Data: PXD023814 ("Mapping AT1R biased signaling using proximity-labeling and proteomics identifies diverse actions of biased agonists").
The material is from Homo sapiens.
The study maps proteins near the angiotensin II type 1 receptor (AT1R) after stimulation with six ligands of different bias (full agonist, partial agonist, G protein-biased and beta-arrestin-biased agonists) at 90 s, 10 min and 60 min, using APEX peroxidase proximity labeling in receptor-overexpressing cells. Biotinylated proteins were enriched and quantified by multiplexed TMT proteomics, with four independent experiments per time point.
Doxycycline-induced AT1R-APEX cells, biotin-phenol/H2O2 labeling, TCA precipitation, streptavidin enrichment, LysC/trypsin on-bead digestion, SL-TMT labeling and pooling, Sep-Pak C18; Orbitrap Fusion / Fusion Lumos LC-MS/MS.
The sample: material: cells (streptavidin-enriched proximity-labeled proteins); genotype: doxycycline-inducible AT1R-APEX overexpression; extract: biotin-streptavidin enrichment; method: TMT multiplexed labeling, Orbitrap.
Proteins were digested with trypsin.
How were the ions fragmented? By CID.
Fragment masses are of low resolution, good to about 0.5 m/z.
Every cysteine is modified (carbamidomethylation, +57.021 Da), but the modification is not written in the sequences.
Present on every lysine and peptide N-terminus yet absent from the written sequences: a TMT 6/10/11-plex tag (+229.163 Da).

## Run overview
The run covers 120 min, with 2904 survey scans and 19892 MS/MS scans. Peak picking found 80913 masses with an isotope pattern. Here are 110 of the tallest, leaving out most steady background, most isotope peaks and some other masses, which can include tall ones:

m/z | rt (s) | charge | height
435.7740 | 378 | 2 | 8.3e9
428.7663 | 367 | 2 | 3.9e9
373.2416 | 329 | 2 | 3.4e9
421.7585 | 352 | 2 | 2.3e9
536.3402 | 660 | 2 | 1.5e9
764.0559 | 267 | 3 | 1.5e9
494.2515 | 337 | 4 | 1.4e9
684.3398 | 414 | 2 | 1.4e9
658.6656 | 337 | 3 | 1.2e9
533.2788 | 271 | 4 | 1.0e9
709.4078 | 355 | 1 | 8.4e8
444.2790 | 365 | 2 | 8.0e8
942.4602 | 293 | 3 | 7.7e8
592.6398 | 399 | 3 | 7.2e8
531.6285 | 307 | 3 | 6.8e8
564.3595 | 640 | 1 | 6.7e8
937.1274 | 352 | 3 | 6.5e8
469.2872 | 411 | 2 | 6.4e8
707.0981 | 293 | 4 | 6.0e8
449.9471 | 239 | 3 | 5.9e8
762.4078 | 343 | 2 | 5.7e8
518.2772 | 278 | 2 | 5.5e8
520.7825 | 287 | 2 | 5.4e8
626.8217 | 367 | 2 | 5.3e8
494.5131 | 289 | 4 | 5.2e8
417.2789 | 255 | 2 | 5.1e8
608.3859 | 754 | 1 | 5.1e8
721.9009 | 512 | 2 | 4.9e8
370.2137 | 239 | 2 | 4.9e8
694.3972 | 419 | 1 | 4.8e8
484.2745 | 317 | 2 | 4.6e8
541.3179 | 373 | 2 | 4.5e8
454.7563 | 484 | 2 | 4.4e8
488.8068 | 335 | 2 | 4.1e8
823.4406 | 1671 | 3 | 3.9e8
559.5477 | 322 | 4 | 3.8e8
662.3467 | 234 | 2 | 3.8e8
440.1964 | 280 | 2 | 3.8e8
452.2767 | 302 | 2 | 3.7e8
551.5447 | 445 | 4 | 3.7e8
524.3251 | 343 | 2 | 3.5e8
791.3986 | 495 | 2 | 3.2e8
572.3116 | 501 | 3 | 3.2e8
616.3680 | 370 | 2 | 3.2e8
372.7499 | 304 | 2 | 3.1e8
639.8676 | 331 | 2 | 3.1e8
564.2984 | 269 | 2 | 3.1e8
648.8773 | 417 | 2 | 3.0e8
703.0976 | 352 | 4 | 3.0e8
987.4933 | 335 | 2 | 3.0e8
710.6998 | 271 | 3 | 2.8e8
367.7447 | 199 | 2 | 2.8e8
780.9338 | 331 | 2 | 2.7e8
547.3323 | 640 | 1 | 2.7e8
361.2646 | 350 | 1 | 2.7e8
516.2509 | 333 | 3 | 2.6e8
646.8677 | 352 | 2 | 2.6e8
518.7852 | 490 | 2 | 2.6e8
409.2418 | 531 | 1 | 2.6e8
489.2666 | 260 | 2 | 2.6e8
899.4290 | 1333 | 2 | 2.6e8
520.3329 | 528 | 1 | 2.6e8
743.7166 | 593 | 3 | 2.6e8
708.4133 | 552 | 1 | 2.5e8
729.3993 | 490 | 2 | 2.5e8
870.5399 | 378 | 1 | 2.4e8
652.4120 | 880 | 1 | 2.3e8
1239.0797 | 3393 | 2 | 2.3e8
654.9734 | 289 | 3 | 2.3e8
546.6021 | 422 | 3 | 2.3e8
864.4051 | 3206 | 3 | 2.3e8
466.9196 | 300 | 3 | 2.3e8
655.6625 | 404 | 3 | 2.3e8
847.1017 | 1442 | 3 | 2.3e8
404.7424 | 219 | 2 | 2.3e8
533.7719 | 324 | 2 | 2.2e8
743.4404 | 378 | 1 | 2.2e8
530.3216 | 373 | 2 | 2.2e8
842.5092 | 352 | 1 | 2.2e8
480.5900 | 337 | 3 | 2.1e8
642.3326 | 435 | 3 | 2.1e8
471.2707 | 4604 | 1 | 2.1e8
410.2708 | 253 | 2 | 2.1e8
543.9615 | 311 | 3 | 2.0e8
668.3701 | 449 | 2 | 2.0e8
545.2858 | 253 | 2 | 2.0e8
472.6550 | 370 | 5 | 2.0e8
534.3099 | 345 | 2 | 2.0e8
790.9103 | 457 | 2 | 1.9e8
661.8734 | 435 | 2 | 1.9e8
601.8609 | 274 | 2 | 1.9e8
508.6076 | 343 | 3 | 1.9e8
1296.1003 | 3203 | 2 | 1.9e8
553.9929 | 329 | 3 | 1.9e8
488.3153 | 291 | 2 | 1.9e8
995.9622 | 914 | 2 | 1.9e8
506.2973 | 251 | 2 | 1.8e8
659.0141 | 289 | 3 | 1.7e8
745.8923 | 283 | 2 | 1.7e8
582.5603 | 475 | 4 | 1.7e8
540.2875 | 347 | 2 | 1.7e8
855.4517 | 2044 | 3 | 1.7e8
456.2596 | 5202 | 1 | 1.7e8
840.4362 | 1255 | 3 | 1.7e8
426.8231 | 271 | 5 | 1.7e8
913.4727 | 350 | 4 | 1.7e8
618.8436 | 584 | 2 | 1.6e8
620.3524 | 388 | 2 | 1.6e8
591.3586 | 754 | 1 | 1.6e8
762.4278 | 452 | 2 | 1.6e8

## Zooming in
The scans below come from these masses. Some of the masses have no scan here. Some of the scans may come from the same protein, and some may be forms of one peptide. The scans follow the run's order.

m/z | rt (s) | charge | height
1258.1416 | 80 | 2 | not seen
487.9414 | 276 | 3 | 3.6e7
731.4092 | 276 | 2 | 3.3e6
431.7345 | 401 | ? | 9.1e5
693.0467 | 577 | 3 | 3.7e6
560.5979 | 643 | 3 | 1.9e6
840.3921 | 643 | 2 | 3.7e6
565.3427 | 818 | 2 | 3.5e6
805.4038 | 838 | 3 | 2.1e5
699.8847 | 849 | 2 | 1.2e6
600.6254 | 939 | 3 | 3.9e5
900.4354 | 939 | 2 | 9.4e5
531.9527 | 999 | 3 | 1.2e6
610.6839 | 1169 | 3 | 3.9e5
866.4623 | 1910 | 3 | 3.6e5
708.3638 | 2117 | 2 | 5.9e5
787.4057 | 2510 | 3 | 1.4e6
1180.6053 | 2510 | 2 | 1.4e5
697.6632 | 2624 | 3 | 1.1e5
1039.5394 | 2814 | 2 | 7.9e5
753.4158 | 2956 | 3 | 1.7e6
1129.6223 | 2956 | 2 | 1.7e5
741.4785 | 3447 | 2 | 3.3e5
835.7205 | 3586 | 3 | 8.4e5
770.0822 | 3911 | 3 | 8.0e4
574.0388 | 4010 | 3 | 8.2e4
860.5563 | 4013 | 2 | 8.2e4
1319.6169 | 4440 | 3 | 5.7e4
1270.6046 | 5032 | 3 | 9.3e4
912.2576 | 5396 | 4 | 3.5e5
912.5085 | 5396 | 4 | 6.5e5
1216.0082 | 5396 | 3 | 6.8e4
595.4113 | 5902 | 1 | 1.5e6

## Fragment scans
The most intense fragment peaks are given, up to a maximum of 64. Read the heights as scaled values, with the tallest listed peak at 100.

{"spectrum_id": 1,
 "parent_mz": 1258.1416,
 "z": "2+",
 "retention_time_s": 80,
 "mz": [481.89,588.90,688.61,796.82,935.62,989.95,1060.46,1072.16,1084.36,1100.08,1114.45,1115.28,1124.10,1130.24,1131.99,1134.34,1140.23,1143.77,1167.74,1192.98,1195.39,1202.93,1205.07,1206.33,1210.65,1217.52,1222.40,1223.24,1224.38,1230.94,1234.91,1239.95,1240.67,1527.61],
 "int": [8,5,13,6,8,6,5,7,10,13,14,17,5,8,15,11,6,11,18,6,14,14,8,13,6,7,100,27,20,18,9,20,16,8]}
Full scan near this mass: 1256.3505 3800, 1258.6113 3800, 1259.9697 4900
Top candidate: unassigned

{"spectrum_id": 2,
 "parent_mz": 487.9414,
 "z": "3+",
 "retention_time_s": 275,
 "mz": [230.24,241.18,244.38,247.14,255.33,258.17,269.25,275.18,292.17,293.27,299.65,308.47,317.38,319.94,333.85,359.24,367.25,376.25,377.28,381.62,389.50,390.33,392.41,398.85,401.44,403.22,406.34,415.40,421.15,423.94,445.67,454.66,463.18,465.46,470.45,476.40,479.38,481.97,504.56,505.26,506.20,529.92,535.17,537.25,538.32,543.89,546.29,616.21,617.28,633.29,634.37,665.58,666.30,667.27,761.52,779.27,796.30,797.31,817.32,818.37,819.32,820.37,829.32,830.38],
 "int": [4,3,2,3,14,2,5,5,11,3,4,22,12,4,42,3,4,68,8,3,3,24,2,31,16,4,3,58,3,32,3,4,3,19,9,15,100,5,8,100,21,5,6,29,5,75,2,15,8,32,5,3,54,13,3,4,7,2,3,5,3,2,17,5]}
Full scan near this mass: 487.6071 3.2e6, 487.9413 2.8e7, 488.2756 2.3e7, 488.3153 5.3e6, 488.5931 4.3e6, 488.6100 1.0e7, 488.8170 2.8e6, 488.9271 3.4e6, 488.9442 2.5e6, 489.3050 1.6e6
Top candidate: HGIEYQEK (prob. 0.99)
What each peak is: 505.26 = y2; 479.38 = b6 2+; 543.89 = b7 2+; 376.25 = y1; 415.40 = b5 2+; 666.30 = b4; 333.85 = b4 2+; 633.29 = y3; 398.85 = y4 2+; 537.25 = b3; 506.20 = y2 iso1; 829.32 = b5; 616.21 = y3-NH3; 667.27 = b4 iso1; 317.38 = y3 2+; 470.45 = b6-H2O 2+; 377.28 = y1 iso1; 617.28 = y3-NH3 iso1; 796.30 = y4; 634.37 = y3 iso1; 538.32 = b3 iso1; 830.38 = b5 iso1; 367.25 = b1; 463.18 = y5 2+; 797.31 = y4 iso1

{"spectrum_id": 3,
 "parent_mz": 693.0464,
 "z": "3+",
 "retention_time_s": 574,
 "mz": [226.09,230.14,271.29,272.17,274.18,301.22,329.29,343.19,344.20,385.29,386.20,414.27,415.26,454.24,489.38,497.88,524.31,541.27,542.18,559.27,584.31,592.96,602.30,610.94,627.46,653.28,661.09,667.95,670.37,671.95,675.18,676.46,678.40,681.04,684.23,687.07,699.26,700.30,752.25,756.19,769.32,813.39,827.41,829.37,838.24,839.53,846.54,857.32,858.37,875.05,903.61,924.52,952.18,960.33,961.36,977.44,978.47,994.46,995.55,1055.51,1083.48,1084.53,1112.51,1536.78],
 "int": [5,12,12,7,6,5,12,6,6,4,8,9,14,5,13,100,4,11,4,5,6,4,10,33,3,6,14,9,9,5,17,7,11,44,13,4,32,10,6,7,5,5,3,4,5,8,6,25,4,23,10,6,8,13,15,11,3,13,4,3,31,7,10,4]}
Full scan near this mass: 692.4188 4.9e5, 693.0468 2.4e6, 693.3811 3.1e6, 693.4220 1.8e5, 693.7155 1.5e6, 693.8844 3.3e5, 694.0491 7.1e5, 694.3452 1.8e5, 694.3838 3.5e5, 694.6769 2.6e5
Top candidate: VGPTDGTPEPQVELRPR (prob. 0.99)
What each peak is: 497.88 = y8 2+; 681.04 = y12-H2O 2+; 610.94 = y10 2+; 699.26 = b5; 1083.48 = b9; 857.32 = b7; 875.05 = y16 2+; 661.09 = y11 2+; 994.46 = y8; 271.29 = y4 2+; 329.29 = b1; 977.44 = y8-NH3; 541.27 = y4; 602.30 = y10-NH3 2+ or y10-H2O 2+; 903.61 = b15 2+; 700.30 = b5 iso1; 670.37 = y5; 386.20 = b2; 952.18 = b16 2+; 1084.53 = b9 iso1; 756.19 = b6; 584.31 = b4; 846.54 = y15 2+; 653.28 = y5-NH3; 301.22 = a1; 995.55 = y8 iso1; 1536.78 = b13; 687.07 = p-H2O 3+; 858.37 = b7 iso1; 829.37 = a7; 524.31 = y4-NH3; 385.29 = y6 2+; 978.47 = y8-NH3 iso1

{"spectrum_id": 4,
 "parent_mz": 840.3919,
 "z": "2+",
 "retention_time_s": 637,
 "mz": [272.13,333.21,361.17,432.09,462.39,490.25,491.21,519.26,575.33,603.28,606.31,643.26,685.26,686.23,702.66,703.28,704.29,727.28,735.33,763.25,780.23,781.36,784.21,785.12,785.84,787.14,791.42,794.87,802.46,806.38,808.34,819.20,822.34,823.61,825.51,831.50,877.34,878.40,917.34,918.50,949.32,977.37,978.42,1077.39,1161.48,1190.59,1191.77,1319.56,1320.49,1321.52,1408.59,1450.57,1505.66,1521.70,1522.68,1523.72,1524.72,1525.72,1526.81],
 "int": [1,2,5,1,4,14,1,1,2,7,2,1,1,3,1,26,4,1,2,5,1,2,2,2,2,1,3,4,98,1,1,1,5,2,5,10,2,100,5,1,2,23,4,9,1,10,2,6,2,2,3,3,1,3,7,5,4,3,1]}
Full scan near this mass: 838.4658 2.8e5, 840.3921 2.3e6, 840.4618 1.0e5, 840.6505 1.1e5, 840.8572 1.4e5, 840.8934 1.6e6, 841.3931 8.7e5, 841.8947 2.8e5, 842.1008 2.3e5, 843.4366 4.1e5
Top candidate: MELCDVPSCSPR (prob. 0.99)
What each peak is: 878.40 = b5; 802.46 = y7; 703.28 = y6; 977.37 = b6; 490.25 = b2; 1190.59 = y10; 831.50 = p-H2O 2+; 1077.39 = y9; 603.28 = b3; 1319.56 = y11; 361.17 = b1; 763.25 = b4; 917.34 = y8; 978.42 = b6 iso1; 704.29 = y6 iso1; 686.23 = y6-NH3; 1408.59 = b10; 333.21 = a1; 575.33 = a3; 1320.49 = y11 iso1; 1191.77 = y10 iso1; 491.21 = b2 iso1; 1161.48 = b8; 1505.66 = b11; 272.13 = y2; 918.50 = y8 iso1

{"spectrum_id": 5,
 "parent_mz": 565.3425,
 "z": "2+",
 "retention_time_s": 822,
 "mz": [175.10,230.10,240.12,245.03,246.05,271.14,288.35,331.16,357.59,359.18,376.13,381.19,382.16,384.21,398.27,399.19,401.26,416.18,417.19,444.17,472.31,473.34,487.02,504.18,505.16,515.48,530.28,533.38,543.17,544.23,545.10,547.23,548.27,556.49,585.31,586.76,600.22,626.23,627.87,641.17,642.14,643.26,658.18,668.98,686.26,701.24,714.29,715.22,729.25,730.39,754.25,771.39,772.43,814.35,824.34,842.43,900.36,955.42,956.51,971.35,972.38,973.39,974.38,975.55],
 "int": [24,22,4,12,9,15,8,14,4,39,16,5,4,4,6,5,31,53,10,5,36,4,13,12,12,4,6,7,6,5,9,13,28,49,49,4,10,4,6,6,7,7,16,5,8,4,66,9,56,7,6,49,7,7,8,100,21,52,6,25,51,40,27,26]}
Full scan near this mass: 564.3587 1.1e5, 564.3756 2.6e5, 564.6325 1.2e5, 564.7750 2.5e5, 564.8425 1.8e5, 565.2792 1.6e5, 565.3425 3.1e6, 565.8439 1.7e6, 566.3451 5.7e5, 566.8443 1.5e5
Top candidate: ELIEQLR (prob. 0.90)
What each peak is: 842.43 = b5; 714.29 = b4; 416.18 = y3; 955.42 = b6; 556.49 = p-H2O 2+; 771.39 = y6; 585.31 = b3; 359.18 = b1; 472.31 = b2; 175.10 = y1; 658.18 = y5; 271.14 = y2-NH3; 331.16 = a1; 417.19 = y3 iso1; 545.10 = y4; 715.22 = b4 iso1; 824.34 = b5-H2O; 772.43 = y6 iso1; 398.27 = y3-H2O; 956.51 = b6 iso1; 444.17 = a2; 473.34 = b2 iso1

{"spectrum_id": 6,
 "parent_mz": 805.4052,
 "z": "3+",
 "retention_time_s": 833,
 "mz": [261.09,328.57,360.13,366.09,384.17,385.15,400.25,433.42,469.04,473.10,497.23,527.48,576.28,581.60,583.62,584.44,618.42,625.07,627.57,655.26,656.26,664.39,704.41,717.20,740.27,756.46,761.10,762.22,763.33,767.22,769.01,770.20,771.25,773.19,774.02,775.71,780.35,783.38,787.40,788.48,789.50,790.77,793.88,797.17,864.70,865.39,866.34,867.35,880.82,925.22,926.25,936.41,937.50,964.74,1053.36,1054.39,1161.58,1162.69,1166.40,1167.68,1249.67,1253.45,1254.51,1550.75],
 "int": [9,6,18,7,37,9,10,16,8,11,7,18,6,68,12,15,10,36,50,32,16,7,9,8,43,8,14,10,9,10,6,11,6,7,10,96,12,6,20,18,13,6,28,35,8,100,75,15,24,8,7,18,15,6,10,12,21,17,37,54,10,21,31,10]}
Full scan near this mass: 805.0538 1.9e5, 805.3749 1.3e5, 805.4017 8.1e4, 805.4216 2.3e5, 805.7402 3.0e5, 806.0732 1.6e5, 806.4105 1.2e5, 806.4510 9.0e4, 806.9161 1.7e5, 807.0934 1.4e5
Top candidate: DCEYQQISPGAAPLPASPGAR (prob. 0.99)
What each peak is: 865.39 = y9; 775.71 = b12 2+; 581.60 = y13 2+; 740.27 = b11 2+; 1166.40 = b7; 625.07 = y14 2+; 797.17 = b4; 655.26 = y7; 880.82 = b14 2+; 1253.45 = b8; 1161.58 = y13; 936.41 = y10; 1162.69 = y13 iso1; 433.42 = y9 2+; 656.26 = y7 iso1; 583.62 = b7 2+; 1053.36 = b6; 400.25 = y4; 704.41 = b10 2+; 469.04 = y10 2+ or y5-H2O; 925.22 = b5; 328.57 = y7 2+

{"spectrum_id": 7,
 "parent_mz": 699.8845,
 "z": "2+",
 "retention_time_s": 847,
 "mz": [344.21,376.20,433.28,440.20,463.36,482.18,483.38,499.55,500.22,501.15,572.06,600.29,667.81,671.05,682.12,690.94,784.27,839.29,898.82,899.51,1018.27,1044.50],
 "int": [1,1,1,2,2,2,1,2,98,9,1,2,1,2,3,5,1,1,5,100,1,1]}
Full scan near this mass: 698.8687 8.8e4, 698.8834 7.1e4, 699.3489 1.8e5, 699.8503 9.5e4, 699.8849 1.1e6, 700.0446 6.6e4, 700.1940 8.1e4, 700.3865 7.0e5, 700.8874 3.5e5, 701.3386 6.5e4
Top candidate: QIEALDPPMR (prob. 0.90)
What each peak is: 899.51 = b6; 500.22 = y4; 501.15 = y4 iso1; 690.94 = p-H2O 2+; 482.18 = y4-H2O; 600.29 = b3

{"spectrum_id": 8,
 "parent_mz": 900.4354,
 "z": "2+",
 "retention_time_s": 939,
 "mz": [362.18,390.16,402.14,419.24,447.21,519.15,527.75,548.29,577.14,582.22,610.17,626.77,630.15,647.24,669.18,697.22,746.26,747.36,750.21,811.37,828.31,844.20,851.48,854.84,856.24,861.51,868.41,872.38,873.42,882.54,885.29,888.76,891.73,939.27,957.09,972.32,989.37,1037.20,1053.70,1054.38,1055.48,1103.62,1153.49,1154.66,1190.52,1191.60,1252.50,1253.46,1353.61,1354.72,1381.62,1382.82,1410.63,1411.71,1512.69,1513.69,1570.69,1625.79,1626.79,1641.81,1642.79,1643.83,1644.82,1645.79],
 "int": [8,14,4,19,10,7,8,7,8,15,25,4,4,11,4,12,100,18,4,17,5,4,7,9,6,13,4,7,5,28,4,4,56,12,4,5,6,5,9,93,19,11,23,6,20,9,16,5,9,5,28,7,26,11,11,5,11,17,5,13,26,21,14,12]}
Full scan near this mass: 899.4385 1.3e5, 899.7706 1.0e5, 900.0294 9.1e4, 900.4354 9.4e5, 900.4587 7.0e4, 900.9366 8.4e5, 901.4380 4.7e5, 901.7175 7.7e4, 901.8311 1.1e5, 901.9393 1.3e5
Top candidate: CGYSNQDVVEMIR (prob. 0.99)
What each peak is: 746.26 = y6; 1054.38 = b7; 891.73 = p-H2O 2+; 1381.62 = b10; 1410.63 = y12; 610.17 = b3; 1153.49 = b8; 1190.52 = y10; 419.24 = y3; 1055.48 = b7 iso1; 747.36 = y6 iso1; 1625.79 = b12; 811.37 = b5; 1252.50 = b9; 582.22 = a3; 390.16 = b1; 861.51 = y7; 939.27 = b6; 697.22 = b4; 1103.62 = y9; 1512.69 = b11; 1411.71 = y12 iso1; 647.24 = y5; 447.21 = b2; 1353.61 = y11; 1191.60 = y10 iso1; 362.18 = a1; 548.29 = y4; 989.37 = y8; 1154.66 = b8 iso1; 1253.46 = b9 iso1; 1354.72 = y11 iso1; 1626.79 = b12 iso1; 1513.69 = b11 iso1; 402.14 = y3-NH3

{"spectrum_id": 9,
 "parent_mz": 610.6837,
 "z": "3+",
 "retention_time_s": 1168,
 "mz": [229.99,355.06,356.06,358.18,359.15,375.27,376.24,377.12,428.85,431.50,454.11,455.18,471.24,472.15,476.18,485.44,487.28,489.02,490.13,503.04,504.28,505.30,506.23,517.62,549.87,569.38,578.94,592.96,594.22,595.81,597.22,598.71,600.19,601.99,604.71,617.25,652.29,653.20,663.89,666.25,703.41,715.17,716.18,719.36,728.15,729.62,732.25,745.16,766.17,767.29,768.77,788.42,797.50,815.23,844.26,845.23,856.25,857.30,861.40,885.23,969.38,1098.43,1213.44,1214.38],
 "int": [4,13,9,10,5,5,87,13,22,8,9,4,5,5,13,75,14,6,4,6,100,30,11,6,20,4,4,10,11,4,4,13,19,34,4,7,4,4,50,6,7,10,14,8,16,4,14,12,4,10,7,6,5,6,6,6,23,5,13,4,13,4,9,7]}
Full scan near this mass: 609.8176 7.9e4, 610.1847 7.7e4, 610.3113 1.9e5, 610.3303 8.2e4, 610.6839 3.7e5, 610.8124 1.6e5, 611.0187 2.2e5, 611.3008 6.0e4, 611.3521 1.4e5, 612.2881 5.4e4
Top candidate: ELQQQIEDLQK (prob. 0.99)
What each peak is: 504.28 = y2; 376.24 = y1; 485.44 = b6 2+; 663.89 = b9 2+; 505.30 = y2 iso1; 856.25 = b5; 428.85 = b5 2+; 549.87 = b7 2+; 600.19 = b3; 728.15 = b4 or b10 2+; 732.25 = y4; 377.12 = y1 iso1; 861.40 = y5; 476.18 = b6-H2O 2+; 969.38 = b6; 358.18 = y1-H2O; 715.17 = y4-NH3; 454.11 = b2-H2O; 1213.44 = b8; 431.50 = y5 2+; 1214.38 = b8 iso1; 617.25 = y3; 844.26 = y5-NH3; 857.30 = b5 iso1; 1098.43 = b7; 604.71 = p-H2O 3+; 455.18 = b2-H2O iso1

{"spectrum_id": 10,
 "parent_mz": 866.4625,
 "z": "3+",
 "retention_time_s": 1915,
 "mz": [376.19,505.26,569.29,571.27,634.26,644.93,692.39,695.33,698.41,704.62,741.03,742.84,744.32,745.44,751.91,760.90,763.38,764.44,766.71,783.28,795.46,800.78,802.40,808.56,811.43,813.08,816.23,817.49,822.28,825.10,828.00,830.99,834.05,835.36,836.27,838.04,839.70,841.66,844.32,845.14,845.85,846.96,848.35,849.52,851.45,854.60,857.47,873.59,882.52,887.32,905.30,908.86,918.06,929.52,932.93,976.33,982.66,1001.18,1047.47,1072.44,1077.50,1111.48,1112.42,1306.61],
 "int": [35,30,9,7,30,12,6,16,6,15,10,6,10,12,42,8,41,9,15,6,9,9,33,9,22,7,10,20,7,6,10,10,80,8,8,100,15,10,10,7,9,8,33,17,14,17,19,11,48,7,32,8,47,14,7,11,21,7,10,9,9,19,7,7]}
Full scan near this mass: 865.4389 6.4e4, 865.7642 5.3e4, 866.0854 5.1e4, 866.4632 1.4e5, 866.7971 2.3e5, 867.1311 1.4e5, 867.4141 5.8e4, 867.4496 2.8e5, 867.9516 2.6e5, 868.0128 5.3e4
Top candidate: IQVQSSEASFTLTAAAEEEK (prob. 0.99)
What each peak is: 838.04 = b14-H2O 2+; 882.52 = b15 2+; 918.06 = b16 2+; 751.91 = b12-H2O 2+; 763.38 = y4 or y12 2+; 376.19 = y1; 802.40 = b13-H2O 2+; 905.30 = y6; 505.26 = y2; 634.26 = y3; 811.43 = b13 2+; 982.66 = b17 2+; 1111.48 = b19 2+; 695.33 = b11-H2O 2+; 704.62 = b11 2+; 644.93 = b10-H2O 2+; 976.33 = y7; 873.59 = b15-H2O 2+; 1047.47 = b18 2+; 1077.50 = y8; 1072.44 = b8; 760.90 = b12 2+; 908.86 = b16-H2O 2+; 1306.61 = b10; 887.32 = y6-H2O; 698.41 = b4

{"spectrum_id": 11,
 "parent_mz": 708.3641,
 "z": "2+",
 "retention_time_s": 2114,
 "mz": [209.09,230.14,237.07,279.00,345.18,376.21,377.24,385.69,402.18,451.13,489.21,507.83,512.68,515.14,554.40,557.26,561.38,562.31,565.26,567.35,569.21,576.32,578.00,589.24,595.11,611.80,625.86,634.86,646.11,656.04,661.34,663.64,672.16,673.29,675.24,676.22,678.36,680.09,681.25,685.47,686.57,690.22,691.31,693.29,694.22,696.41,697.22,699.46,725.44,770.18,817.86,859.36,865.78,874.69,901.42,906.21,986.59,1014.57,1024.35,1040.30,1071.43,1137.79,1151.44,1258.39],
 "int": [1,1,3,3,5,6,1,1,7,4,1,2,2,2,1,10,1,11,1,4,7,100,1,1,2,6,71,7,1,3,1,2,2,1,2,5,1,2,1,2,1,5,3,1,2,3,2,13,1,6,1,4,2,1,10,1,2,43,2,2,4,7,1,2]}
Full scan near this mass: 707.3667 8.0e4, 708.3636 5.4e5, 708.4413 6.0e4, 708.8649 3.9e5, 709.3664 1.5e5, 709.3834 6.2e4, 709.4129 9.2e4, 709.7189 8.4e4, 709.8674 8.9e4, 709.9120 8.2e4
Top candidate: DPDVNMLHVF (prob. 0.99)
What each peak is: 576.32 = b8 2+; 625.86 = b9 2+; 1014.57 = b7; 699.46 = p-H2O 2+; 557.26 = b3; 901.42 = b6; 402.18 = y3; 770.18 = b5; 345.18 = b1; 859.36 = y7; 1071.43 = y9

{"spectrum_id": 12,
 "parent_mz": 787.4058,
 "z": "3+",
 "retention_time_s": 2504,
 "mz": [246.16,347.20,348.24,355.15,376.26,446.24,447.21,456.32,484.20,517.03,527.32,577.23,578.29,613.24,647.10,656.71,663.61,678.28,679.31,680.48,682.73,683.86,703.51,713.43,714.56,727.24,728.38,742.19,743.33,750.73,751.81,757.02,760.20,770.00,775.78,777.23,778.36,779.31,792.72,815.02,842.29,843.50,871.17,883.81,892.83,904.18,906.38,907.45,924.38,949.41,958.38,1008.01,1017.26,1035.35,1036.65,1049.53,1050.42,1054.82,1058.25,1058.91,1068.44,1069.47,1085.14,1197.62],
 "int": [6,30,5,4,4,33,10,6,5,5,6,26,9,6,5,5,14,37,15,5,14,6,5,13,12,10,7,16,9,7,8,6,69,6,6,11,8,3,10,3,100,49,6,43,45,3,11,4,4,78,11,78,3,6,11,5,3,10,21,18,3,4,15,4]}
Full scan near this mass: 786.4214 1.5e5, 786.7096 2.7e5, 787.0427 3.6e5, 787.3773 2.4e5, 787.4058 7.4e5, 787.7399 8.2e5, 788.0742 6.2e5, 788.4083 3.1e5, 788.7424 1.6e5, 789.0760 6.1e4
Top candidate: LIAWEPEQEEEVTMVTAR (prob. 0.99)
What each peak is: 842.29 = b12 2+ or b5; 760.20 = y13 2+; 892.83 = b13 2+; 678.28 = y6; 446.24 = y4; 347.20 = y3; 577.23 = y5; 1058.25 = b16 2+; 679.31 = y6 iso1; 663.61 = b9 2+; 713.43 = b4; 958.38 = b14 2+; 906.38 = y8; 777.23 = y7; 792.72 = b11 2+; 447.21 = y4 iso1; 578.29 = y5 iso1; 750.73 = y13-H2O 2+; 527.32 = b3; 456.32 = b2; 1035.35 = y9; 246.16 = y2; 907.45 = y8 iso1; 1068.44 = b7

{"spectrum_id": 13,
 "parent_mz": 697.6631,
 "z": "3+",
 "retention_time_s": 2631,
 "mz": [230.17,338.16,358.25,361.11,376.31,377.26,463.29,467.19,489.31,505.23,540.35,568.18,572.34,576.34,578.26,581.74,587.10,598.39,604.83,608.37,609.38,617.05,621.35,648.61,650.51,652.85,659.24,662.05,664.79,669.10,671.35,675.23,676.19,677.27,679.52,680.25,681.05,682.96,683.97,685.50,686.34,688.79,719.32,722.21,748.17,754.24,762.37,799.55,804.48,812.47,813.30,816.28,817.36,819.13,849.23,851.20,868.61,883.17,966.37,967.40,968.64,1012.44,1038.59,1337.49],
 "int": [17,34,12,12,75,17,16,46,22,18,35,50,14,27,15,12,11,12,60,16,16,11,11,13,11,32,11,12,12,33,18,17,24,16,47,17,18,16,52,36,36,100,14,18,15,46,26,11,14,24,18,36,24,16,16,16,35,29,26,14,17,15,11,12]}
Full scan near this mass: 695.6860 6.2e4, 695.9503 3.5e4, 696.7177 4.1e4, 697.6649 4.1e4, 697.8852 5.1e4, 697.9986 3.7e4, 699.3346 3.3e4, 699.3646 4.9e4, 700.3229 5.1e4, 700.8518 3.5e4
Top candidate: DYTIEDLEEWTEYR (prob. 0.99)
What each peak is: 604.83 = b8 2+; 568.18 = y4; 467.19 = y3; 754.24 = y5; 685.50 = y10 2+; 868.61 = b12-H2O 2+; 540.35 = b7 2+; 338.16 = y2; 669.10 = b9 2+; 883.17 = y6; 966.37 = b6; 762.37 = b10 2+; 676.19 = y10-H2O 2+; 722.21 = b4; 1012.44 = y7; 967.40 = b6 iso1; 1337.49 = b9

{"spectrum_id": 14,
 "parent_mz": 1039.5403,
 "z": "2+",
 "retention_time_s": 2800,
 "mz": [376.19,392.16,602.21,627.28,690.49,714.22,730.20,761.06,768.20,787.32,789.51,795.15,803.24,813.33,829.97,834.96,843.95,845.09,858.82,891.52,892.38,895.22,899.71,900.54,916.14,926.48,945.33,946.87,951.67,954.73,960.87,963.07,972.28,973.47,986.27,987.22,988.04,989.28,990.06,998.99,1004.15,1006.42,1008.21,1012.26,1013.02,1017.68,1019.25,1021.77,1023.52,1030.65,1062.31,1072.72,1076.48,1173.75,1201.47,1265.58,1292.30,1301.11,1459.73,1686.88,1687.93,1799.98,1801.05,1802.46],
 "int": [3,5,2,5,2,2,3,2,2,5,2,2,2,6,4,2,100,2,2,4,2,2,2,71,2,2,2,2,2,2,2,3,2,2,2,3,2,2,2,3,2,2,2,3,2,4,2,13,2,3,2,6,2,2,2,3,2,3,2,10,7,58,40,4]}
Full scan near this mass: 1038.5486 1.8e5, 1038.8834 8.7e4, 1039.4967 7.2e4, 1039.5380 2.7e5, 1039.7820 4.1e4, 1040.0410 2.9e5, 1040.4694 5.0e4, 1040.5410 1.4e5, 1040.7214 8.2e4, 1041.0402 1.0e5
Top candidate: GQVLSVCVEEENIIPY (prob. 0.99)
What each peak is: 1799.98 = b14; 1801.05 = b14 iso1; 1686.88 = b13; 1687.93 = b13 iso1; 813.33 = b6; 1072.72 = b8; 392.16 = y3; 627.28 = b4; 1030.65 = p-H2O 2+; 1265.58 = y10; 1201.47 = b9; 1006.42 = y8; 1173.75 = a9; 1459.73 = b11

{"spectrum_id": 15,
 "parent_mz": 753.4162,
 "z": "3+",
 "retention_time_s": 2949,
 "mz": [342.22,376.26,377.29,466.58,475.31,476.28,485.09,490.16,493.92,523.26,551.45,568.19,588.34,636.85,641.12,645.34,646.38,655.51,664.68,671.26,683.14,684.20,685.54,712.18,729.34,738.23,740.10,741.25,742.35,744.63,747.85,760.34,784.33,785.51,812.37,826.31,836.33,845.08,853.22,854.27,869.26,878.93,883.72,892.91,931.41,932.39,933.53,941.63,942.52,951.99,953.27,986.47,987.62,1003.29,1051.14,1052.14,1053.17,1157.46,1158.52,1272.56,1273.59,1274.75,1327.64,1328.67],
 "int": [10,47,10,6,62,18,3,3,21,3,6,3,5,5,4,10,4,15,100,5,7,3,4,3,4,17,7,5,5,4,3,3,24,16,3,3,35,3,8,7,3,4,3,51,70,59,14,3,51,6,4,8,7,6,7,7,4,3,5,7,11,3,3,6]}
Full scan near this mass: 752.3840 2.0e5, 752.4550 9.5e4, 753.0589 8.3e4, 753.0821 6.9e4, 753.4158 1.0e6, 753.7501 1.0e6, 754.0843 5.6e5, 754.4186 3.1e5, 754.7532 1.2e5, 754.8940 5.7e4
Top candidate: LVDNIFPEDPEDGLVK (prob. 0.99)
What each peak is: 664.68 = y10 2+; 931.41 = b6; 475.31 = y2; 892.91 = b14 2+; 376.26 = y1; 836.33 = b13 2+; 784.33 = b5; 493.92 = y7 2+; 476.28 = y2 iso1; 738.23 = y11 2+; 655.51 = y10-H2O 2+; 645.34 = y4; 377.29 = y1 iso1; 986.47 = y7; 1272.56 = b9; 551.45 = y8 2+; 636.85 = b9 2+; 588.34 = y3; 671.26 = b4; 646.38 = y4 iso1; 760.34 = y5; 1327.64 = y10; 1157.46 = b8

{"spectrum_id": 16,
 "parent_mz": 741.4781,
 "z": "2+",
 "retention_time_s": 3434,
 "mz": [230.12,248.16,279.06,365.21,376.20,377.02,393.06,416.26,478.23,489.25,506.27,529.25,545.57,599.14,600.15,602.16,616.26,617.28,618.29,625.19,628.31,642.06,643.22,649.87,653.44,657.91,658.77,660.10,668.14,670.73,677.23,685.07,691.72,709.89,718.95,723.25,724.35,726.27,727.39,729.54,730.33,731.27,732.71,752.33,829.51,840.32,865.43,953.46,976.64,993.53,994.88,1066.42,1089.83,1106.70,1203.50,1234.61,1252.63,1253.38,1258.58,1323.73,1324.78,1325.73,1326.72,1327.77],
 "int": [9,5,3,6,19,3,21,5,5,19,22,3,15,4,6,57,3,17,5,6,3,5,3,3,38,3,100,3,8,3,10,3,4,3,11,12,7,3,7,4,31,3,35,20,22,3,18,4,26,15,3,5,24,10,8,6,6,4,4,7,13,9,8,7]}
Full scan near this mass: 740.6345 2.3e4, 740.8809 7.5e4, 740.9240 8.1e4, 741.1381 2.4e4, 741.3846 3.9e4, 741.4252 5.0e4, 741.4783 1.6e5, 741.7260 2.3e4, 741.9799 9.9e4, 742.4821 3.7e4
Top candidate: YLFVLQLK (prob. 0.99)
What each peak is: 653.44 = b3; 732.71 = p-H2O 2+; 730.33 = y4; 976.64 = y6; 1089.83 = y7; 506.27 = b2; 829.51 = y5; 393.06 = b1; 752.33 = b4; 376.20 = y1; 489.25 = y2; 865.43 = b5; 617.28 = y3; 993.53 = b6; 545.57 = y7 2+; 1106.70 = b7; 365.21 = a1; 625.19 = a3; 618.29 = y3 iso1; 478.23 = a2; 377.02 = y1 iso1; 731.27 = y4 iso1

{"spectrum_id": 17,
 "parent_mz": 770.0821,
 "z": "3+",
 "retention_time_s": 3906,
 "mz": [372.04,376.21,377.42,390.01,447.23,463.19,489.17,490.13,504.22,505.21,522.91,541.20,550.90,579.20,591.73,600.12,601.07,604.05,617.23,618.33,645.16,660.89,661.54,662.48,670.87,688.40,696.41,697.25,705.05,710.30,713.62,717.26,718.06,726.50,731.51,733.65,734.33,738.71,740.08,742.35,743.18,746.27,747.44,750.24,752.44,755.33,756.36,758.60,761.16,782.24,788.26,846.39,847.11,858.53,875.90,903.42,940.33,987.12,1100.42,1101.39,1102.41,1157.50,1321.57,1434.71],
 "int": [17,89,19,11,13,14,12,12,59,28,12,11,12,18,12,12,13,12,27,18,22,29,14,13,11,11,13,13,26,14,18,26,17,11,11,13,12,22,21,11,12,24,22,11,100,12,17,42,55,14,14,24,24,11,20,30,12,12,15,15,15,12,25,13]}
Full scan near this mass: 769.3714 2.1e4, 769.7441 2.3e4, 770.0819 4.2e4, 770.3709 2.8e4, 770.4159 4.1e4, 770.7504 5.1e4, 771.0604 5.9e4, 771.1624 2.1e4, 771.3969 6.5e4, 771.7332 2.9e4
Top candidate: DVADEDILGYLEELQK (prob. 0.99)
What each peak is: 376.21 = y1; 504.22 = y2; 903.42 = b14 2+; 660.89 = b10 2+; 617.23 = y3; 717.26 = b11 2+; 1321.57 = y9; 746.27 = y4; 846.39 = b13 2+; 579.20 = b9 2+; 1100.42 = b8; 661.54 = y9 2+; 1434.71 = y10; 1157.50 = b9; 550.90 = b8 2+

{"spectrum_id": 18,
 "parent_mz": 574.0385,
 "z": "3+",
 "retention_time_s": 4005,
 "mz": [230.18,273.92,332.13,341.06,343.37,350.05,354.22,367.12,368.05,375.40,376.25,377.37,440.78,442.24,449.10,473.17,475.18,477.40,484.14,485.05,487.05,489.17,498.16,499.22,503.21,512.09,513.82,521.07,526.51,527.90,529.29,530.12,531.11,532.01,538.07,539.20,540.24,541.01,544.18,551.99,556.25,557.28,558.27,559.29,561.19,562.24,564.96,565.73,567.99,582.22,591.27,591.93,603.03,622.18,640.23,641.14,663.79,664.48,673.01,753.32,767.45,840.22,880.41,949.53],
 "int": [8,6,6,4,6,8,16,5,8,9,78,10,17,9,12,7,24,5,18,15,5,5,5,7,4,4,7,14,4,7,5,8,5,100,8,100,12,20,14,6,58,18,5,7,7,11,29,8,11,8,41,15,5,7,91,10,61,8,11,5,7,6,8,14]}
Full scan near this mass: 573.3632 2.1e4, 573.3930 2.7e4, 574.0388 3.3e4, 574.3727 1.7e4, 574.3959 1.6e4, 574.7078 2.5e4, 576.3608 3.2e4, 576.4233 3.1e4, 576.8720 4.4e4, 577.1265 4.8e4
Top candidate: IPTIILSITYK (prob. 0.99)
What each peak is: 532.01 = b8-H2O 2+; 539.20 = y2; 640.23 = y3; 376.25 = y1; 663.79 = b10-H2O 2+; 591.27 = b9 2+; 475.18 = b7-H2O 2+; 541.01 = b8 2+ or b3; 484.14 = b7 2+; 440.78 = b6 2+; 949.53 = b7-H2O; 540.24 = y2 iso1; 673.01 = b10 2+; 567.99 = p-H2O 3+; 641.14 = y3 iso1; 377.37 = y1 iso1; 375.40 = b5-H2O 2+; 880.41 = b6; 622.18 = y3-H2O; 767.45 = b5; 477.40 = y6 2+; 753.32 = y4

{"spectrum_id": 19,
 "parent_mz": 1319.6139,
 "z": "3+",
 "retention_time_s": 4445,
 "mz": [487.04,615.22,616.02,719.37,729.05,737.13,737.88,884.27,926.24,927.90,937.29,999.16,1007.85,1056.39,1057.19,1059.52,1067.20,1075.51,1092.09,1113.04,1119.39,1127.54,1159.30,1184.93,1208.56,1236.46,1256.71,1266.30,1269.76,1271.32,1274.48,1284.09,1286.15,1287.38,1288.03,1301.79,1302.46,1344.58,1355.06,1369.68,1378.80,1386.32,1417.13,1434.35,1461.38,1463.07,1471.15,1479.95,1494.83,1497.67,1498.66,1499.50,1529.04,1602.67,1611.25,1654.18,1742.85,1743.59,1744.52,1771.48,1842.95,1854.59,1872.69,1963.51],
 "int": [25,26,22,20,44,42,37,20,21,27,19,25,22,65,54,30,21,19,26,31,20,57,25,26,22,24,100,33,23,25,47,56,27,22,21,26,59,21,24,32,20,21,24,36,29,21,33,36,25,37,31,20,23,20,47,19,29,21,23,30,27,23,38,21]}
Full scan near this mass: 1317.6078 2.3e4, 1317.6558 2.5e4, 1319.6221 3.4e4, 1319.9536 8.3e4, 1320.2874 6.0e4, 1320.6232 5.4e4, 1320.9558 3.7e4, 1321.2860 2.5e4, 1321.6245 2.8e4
Top candidate: SLGQNPTEAELQDM[Oxidation]INEVDADGNGTIDFPEFLTM (prob. 0.85)
What each peak is: 1256.71 = b10; 1056.39 = b8; 1127.54 = b9; 1057.19 = b8 iso1; 737.13 = y6; 1872.69 = b15; 1497.67 = b12; 1479.95 = b26 2+; 1369.68 = b11; 1498.66 = b12 iso1; 1742.85 = y16 or b14-NH3; 615.22 = b4; 999.16 = y8; 487.04 = b3; 1344.58 = b23 2+; 719.37 = y6-H2O; 884.27 = y7

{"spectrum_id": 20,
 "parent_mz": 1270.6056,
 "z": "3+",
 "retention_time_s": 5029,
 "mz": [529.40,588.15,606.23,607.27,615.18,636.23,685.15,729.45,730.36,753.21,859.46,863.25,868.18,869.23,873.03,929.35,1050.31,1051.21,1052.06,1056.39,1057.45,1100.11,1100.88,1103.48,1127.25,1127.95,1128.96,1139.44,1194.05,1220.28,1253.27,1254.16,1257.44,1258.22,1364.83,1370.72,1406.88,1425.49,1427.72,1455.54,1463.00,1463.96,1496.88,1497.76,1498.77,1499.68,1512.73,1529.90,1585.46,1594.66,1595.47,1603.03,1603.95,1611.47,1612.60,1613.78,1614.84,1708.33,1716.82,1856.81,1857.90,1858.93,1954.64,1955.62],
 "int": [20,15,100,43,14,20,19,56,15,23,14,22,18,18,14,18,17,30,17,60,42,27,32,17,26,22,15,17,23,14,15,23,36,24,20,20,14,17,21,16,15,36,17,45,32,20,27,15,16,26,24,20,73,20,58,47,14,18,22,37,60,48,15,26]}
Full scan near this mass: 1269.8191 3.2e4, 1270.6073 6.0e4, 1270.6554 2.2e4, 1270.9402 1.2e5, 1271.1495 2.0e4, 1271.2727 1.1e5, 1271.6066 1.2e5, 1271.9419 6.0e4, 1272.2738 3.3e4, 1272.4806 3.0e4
Relative to scan 19, the neutral mass is about 147.02 Da lighter. The peaks in common include that scan's b4, b8 and b12.
Top candidate: SLGQNPTEAELQDMINEVDADGNGTIDFPEFLT (prob. 0.90)
What each peak is: 606.23 = y5; 1056.39 = b8; 1612.60 = b13; 729.45 = b5; 1613.78 = b13 iso1; 1497.76 = b12; 607.27 = y5 iso1; 1057.45 = b8 iso1; 1856.81 = b15; 1498.77 = b12 iso1; 1100.11 = b18 2+; 1594.66 = b13-H2O or y15-NH3; 753.21 = y6; 1603.03 = b28 2+; 1611.47 = y15; 1364.83 = b24 2+; 868.18 = y7; 1050.31 = b17 2+; 1139.44 = y10; 1425.49 = y13; 730.36 = b5 iso1; 1253.27 = y11; 588.15 = y5-H2O; 615.18 = b4

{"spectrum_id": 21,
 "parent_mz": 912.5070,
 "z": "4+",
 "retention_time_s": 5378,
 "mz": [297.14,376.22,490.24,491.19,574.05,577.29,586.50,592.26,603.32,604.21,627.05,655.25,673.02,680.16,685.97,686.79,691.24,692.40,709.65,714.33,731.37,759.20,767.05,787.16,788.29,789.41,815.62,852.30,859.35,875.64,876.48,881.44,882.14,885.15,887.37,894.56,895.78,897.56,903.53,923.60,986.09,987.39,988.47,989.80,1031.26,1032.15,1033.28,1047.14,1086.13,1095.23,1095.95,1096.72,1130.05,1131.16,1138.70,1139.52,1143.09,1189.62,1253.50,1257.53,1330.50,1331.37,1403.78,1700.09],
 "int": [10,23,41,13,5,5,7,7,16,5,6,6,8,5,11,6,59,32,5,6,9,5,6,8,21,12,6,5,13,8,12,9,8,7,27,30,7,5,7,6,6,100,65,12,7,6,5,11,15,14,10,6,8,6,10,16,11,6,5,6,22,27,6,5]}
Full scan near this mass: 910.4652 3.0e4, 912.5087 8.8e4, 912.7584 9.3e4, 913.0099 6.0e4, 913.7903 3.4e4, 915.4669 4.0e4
Top candidate: FQSVPAQPGQTSPLLQYFGILLDQGQLNK as its M+1 isotope (prob. 0.85)
What each peak is: 987.39 = b7; 988.47 = b7 iso1; 691.24 = b4; 490.24 = y2; 692.40 = b4 iso1; 376.22 = y1; 1330.50 = y22 2+; 788.29 = b5 or y5; 603.32 = y3; 1086.13 = y17-H2O 2+; 1095.23 = y17 2+; 859.35 = b6; 491.19 = y2 iso1; 989.80 = y15 2+; 685.97 = y10 2+ or b11 2+; 1138.70 = y18 2+ or b19 2+; 731.37 = y4; 592.26 = b3; 1257.53 = y9; 604.21 = y3 iso1

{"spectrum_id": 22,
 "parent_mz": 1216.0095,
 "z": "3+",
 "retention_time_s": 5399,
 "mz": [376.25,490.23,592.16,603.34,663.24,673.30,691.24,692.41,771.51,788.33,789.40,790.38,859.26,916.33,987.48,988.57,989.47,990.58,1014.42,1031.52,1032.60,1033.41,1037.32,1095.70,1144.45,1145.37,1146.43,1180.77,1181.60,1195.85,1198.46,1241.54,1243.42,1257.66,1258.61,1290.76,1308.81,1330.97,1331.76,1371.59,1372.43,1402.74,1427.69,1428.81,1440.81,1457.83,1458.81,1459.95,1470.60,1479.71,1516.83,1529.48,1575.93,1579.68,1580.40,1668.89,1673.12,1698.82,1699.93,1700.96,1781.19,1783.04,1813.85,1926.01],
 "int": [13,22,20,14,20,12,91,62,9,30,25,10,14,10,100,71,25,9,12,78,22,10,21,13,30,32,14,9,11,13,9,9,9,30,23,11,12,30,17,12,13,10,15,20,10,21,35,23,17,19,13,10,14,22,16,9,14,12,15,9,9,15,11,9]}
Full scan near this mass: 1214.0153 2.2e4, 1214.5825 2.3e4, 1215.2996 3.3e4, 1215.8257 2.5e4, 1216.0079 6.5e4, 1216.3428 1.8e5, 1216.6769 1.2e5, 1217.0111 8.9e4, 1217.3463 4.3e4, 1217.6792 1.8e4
Top candidate: FQSVPAQPGQTSPLLQYFGILLDQGQLNK (prob. 0.99)
What each peak is: 987.48 = b7; 691.24 = b4; 1031.52 = y7; 988.57 = b7 iso1; 788.33 = b5 or y5; 1144.45 = y8; 1257.66 = y9; 1258.61 = y9 iso1; 490.23 = y2; 1032.60 = y7 iso1; 592.16 = b3; 1427.69 = y11; 603.34 = y3; 859.26 = b6; 376.25 = y1; 673.30 = b4-H2O; 1014.42 = y7-NH3; 916.33 = y6

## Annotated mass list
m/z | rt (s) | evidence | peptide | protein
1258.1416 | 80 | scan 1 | unlabelled | -
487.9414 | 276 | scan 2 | HGIEYQEK | FADS2
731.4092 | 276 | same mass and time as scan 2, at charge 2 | HGIEYQEK | FADS2
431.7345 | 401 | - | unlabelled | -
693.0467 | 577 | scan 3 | VGPTDGTPEPQVELRPR | PIEZO1
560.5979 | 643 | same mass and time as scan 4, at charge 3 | MELCDVPSCSPR | ROR2
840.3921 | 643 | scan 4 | MELCDVPSCSPR | ROR2
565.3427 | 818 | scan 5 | ELIEQLR | -
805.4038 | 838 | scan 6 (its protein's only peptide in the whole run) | DCEYQQISPGAAPLPASPGAR | ZDHHC18 (rests on one peptide)
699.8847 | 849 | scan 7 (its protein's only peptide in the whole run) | QIEALDPPMR | TRAFD1 (rests on one peptide)
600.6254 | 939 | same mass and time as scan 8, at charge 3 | CGYSNQDVVEMIR | ROR2
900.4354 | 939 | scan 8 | CGYSNQDVVEMIR | ROR2
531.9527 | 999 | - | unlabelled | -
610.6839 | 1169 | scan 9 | ELQQQIEDLQK | HOOK1
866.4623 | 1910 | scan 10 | IQVQSSEASFTLTAAAEEEK | AKAP12
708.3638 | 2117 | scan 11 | DPDVNMLHVF | FADS2
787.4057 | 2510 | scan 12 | LIAWEPEQEEEVTMVTAR | SDK2
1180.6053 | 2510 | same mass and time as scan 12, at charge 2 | LIAWEPEQEEEVTMVTAR | SDK2
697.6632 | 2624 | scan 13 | DYTIEDLEEWTEYR | SDK2
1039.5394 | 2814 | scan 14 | GQVLSVCVEEENIIPY | CLTC
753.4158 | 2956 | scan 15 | LVDNIFPEDPEDGLVK | EFR3B
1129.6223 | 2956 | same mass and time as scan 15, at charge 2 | LVDNIFPEDPEDGLVK | EFR3B
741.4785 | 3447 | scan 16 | YLFVLQLK | EPB41L5
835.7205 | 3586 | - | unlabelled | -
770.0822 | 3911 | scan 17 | DVADEDILGYLEELQK | PPP1R12A
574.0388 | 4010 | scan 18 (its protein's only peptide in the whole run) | IPTIILSITYK | ANKS1A (rests on one peptide)
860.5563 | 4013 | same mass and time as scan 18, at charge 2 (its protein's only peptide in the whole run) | IPTIILSITYK | ANKS1A (rests on one peptide)
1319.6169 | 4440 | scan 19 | SLGQNPTEAELQDM[Oxidation]INEVDADGNGTIDFPEFLTM | CALM1
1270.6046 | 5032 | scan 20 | SLGQNPTEAELQDMINEVDADGNGTIDFPEFLT | CALM1
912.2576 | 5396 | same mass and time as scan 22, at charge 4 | FQSVPAQPGQTSPLLQYFGILLDQGQLNK | CLTC
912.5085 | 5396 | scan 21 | FQSVPAQPGQTSPLLQYFGILLDQGQLNK as its M+1 isotope | CLTC
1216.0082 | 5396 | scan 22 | FQSVPAQPGQTSPLLQYFGILLDQGQLNK | CLTC
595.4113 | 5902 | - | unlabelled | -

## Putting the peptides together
- Scans 2 and 11: 2 peptides of Acyl-CoA 6-desaturase (FADS2, O95864). These scans cover residues 230-239 and 410-417 of its 444 residues.
- Scans 4 and 8: 2 peptides of Tyrosine-protein kinase transmembrane receptor ROR2 (ROR2, Q01974). These scans cover residues 386-397 and 694-706 of its 943 residues.
- Scans 12 and 13: 2 peptides of Protein sidekick-2 (SDK2, Q58EX2). These scans cover residues 829-846 and 1159-1172 of its 2172 residues.
- Scans 14, 21 and 22: 2 peptides of Clathrin heavy chain 1 (CLTC, Q00610). These scans cover residues 322-337 and 401-429 of its 1675 residues.
- Scans 19 and 20: 2 peptides of Calmodulin-1 (CALM1, P0DP23). These scans cover residues 39-72 of its 149 residues.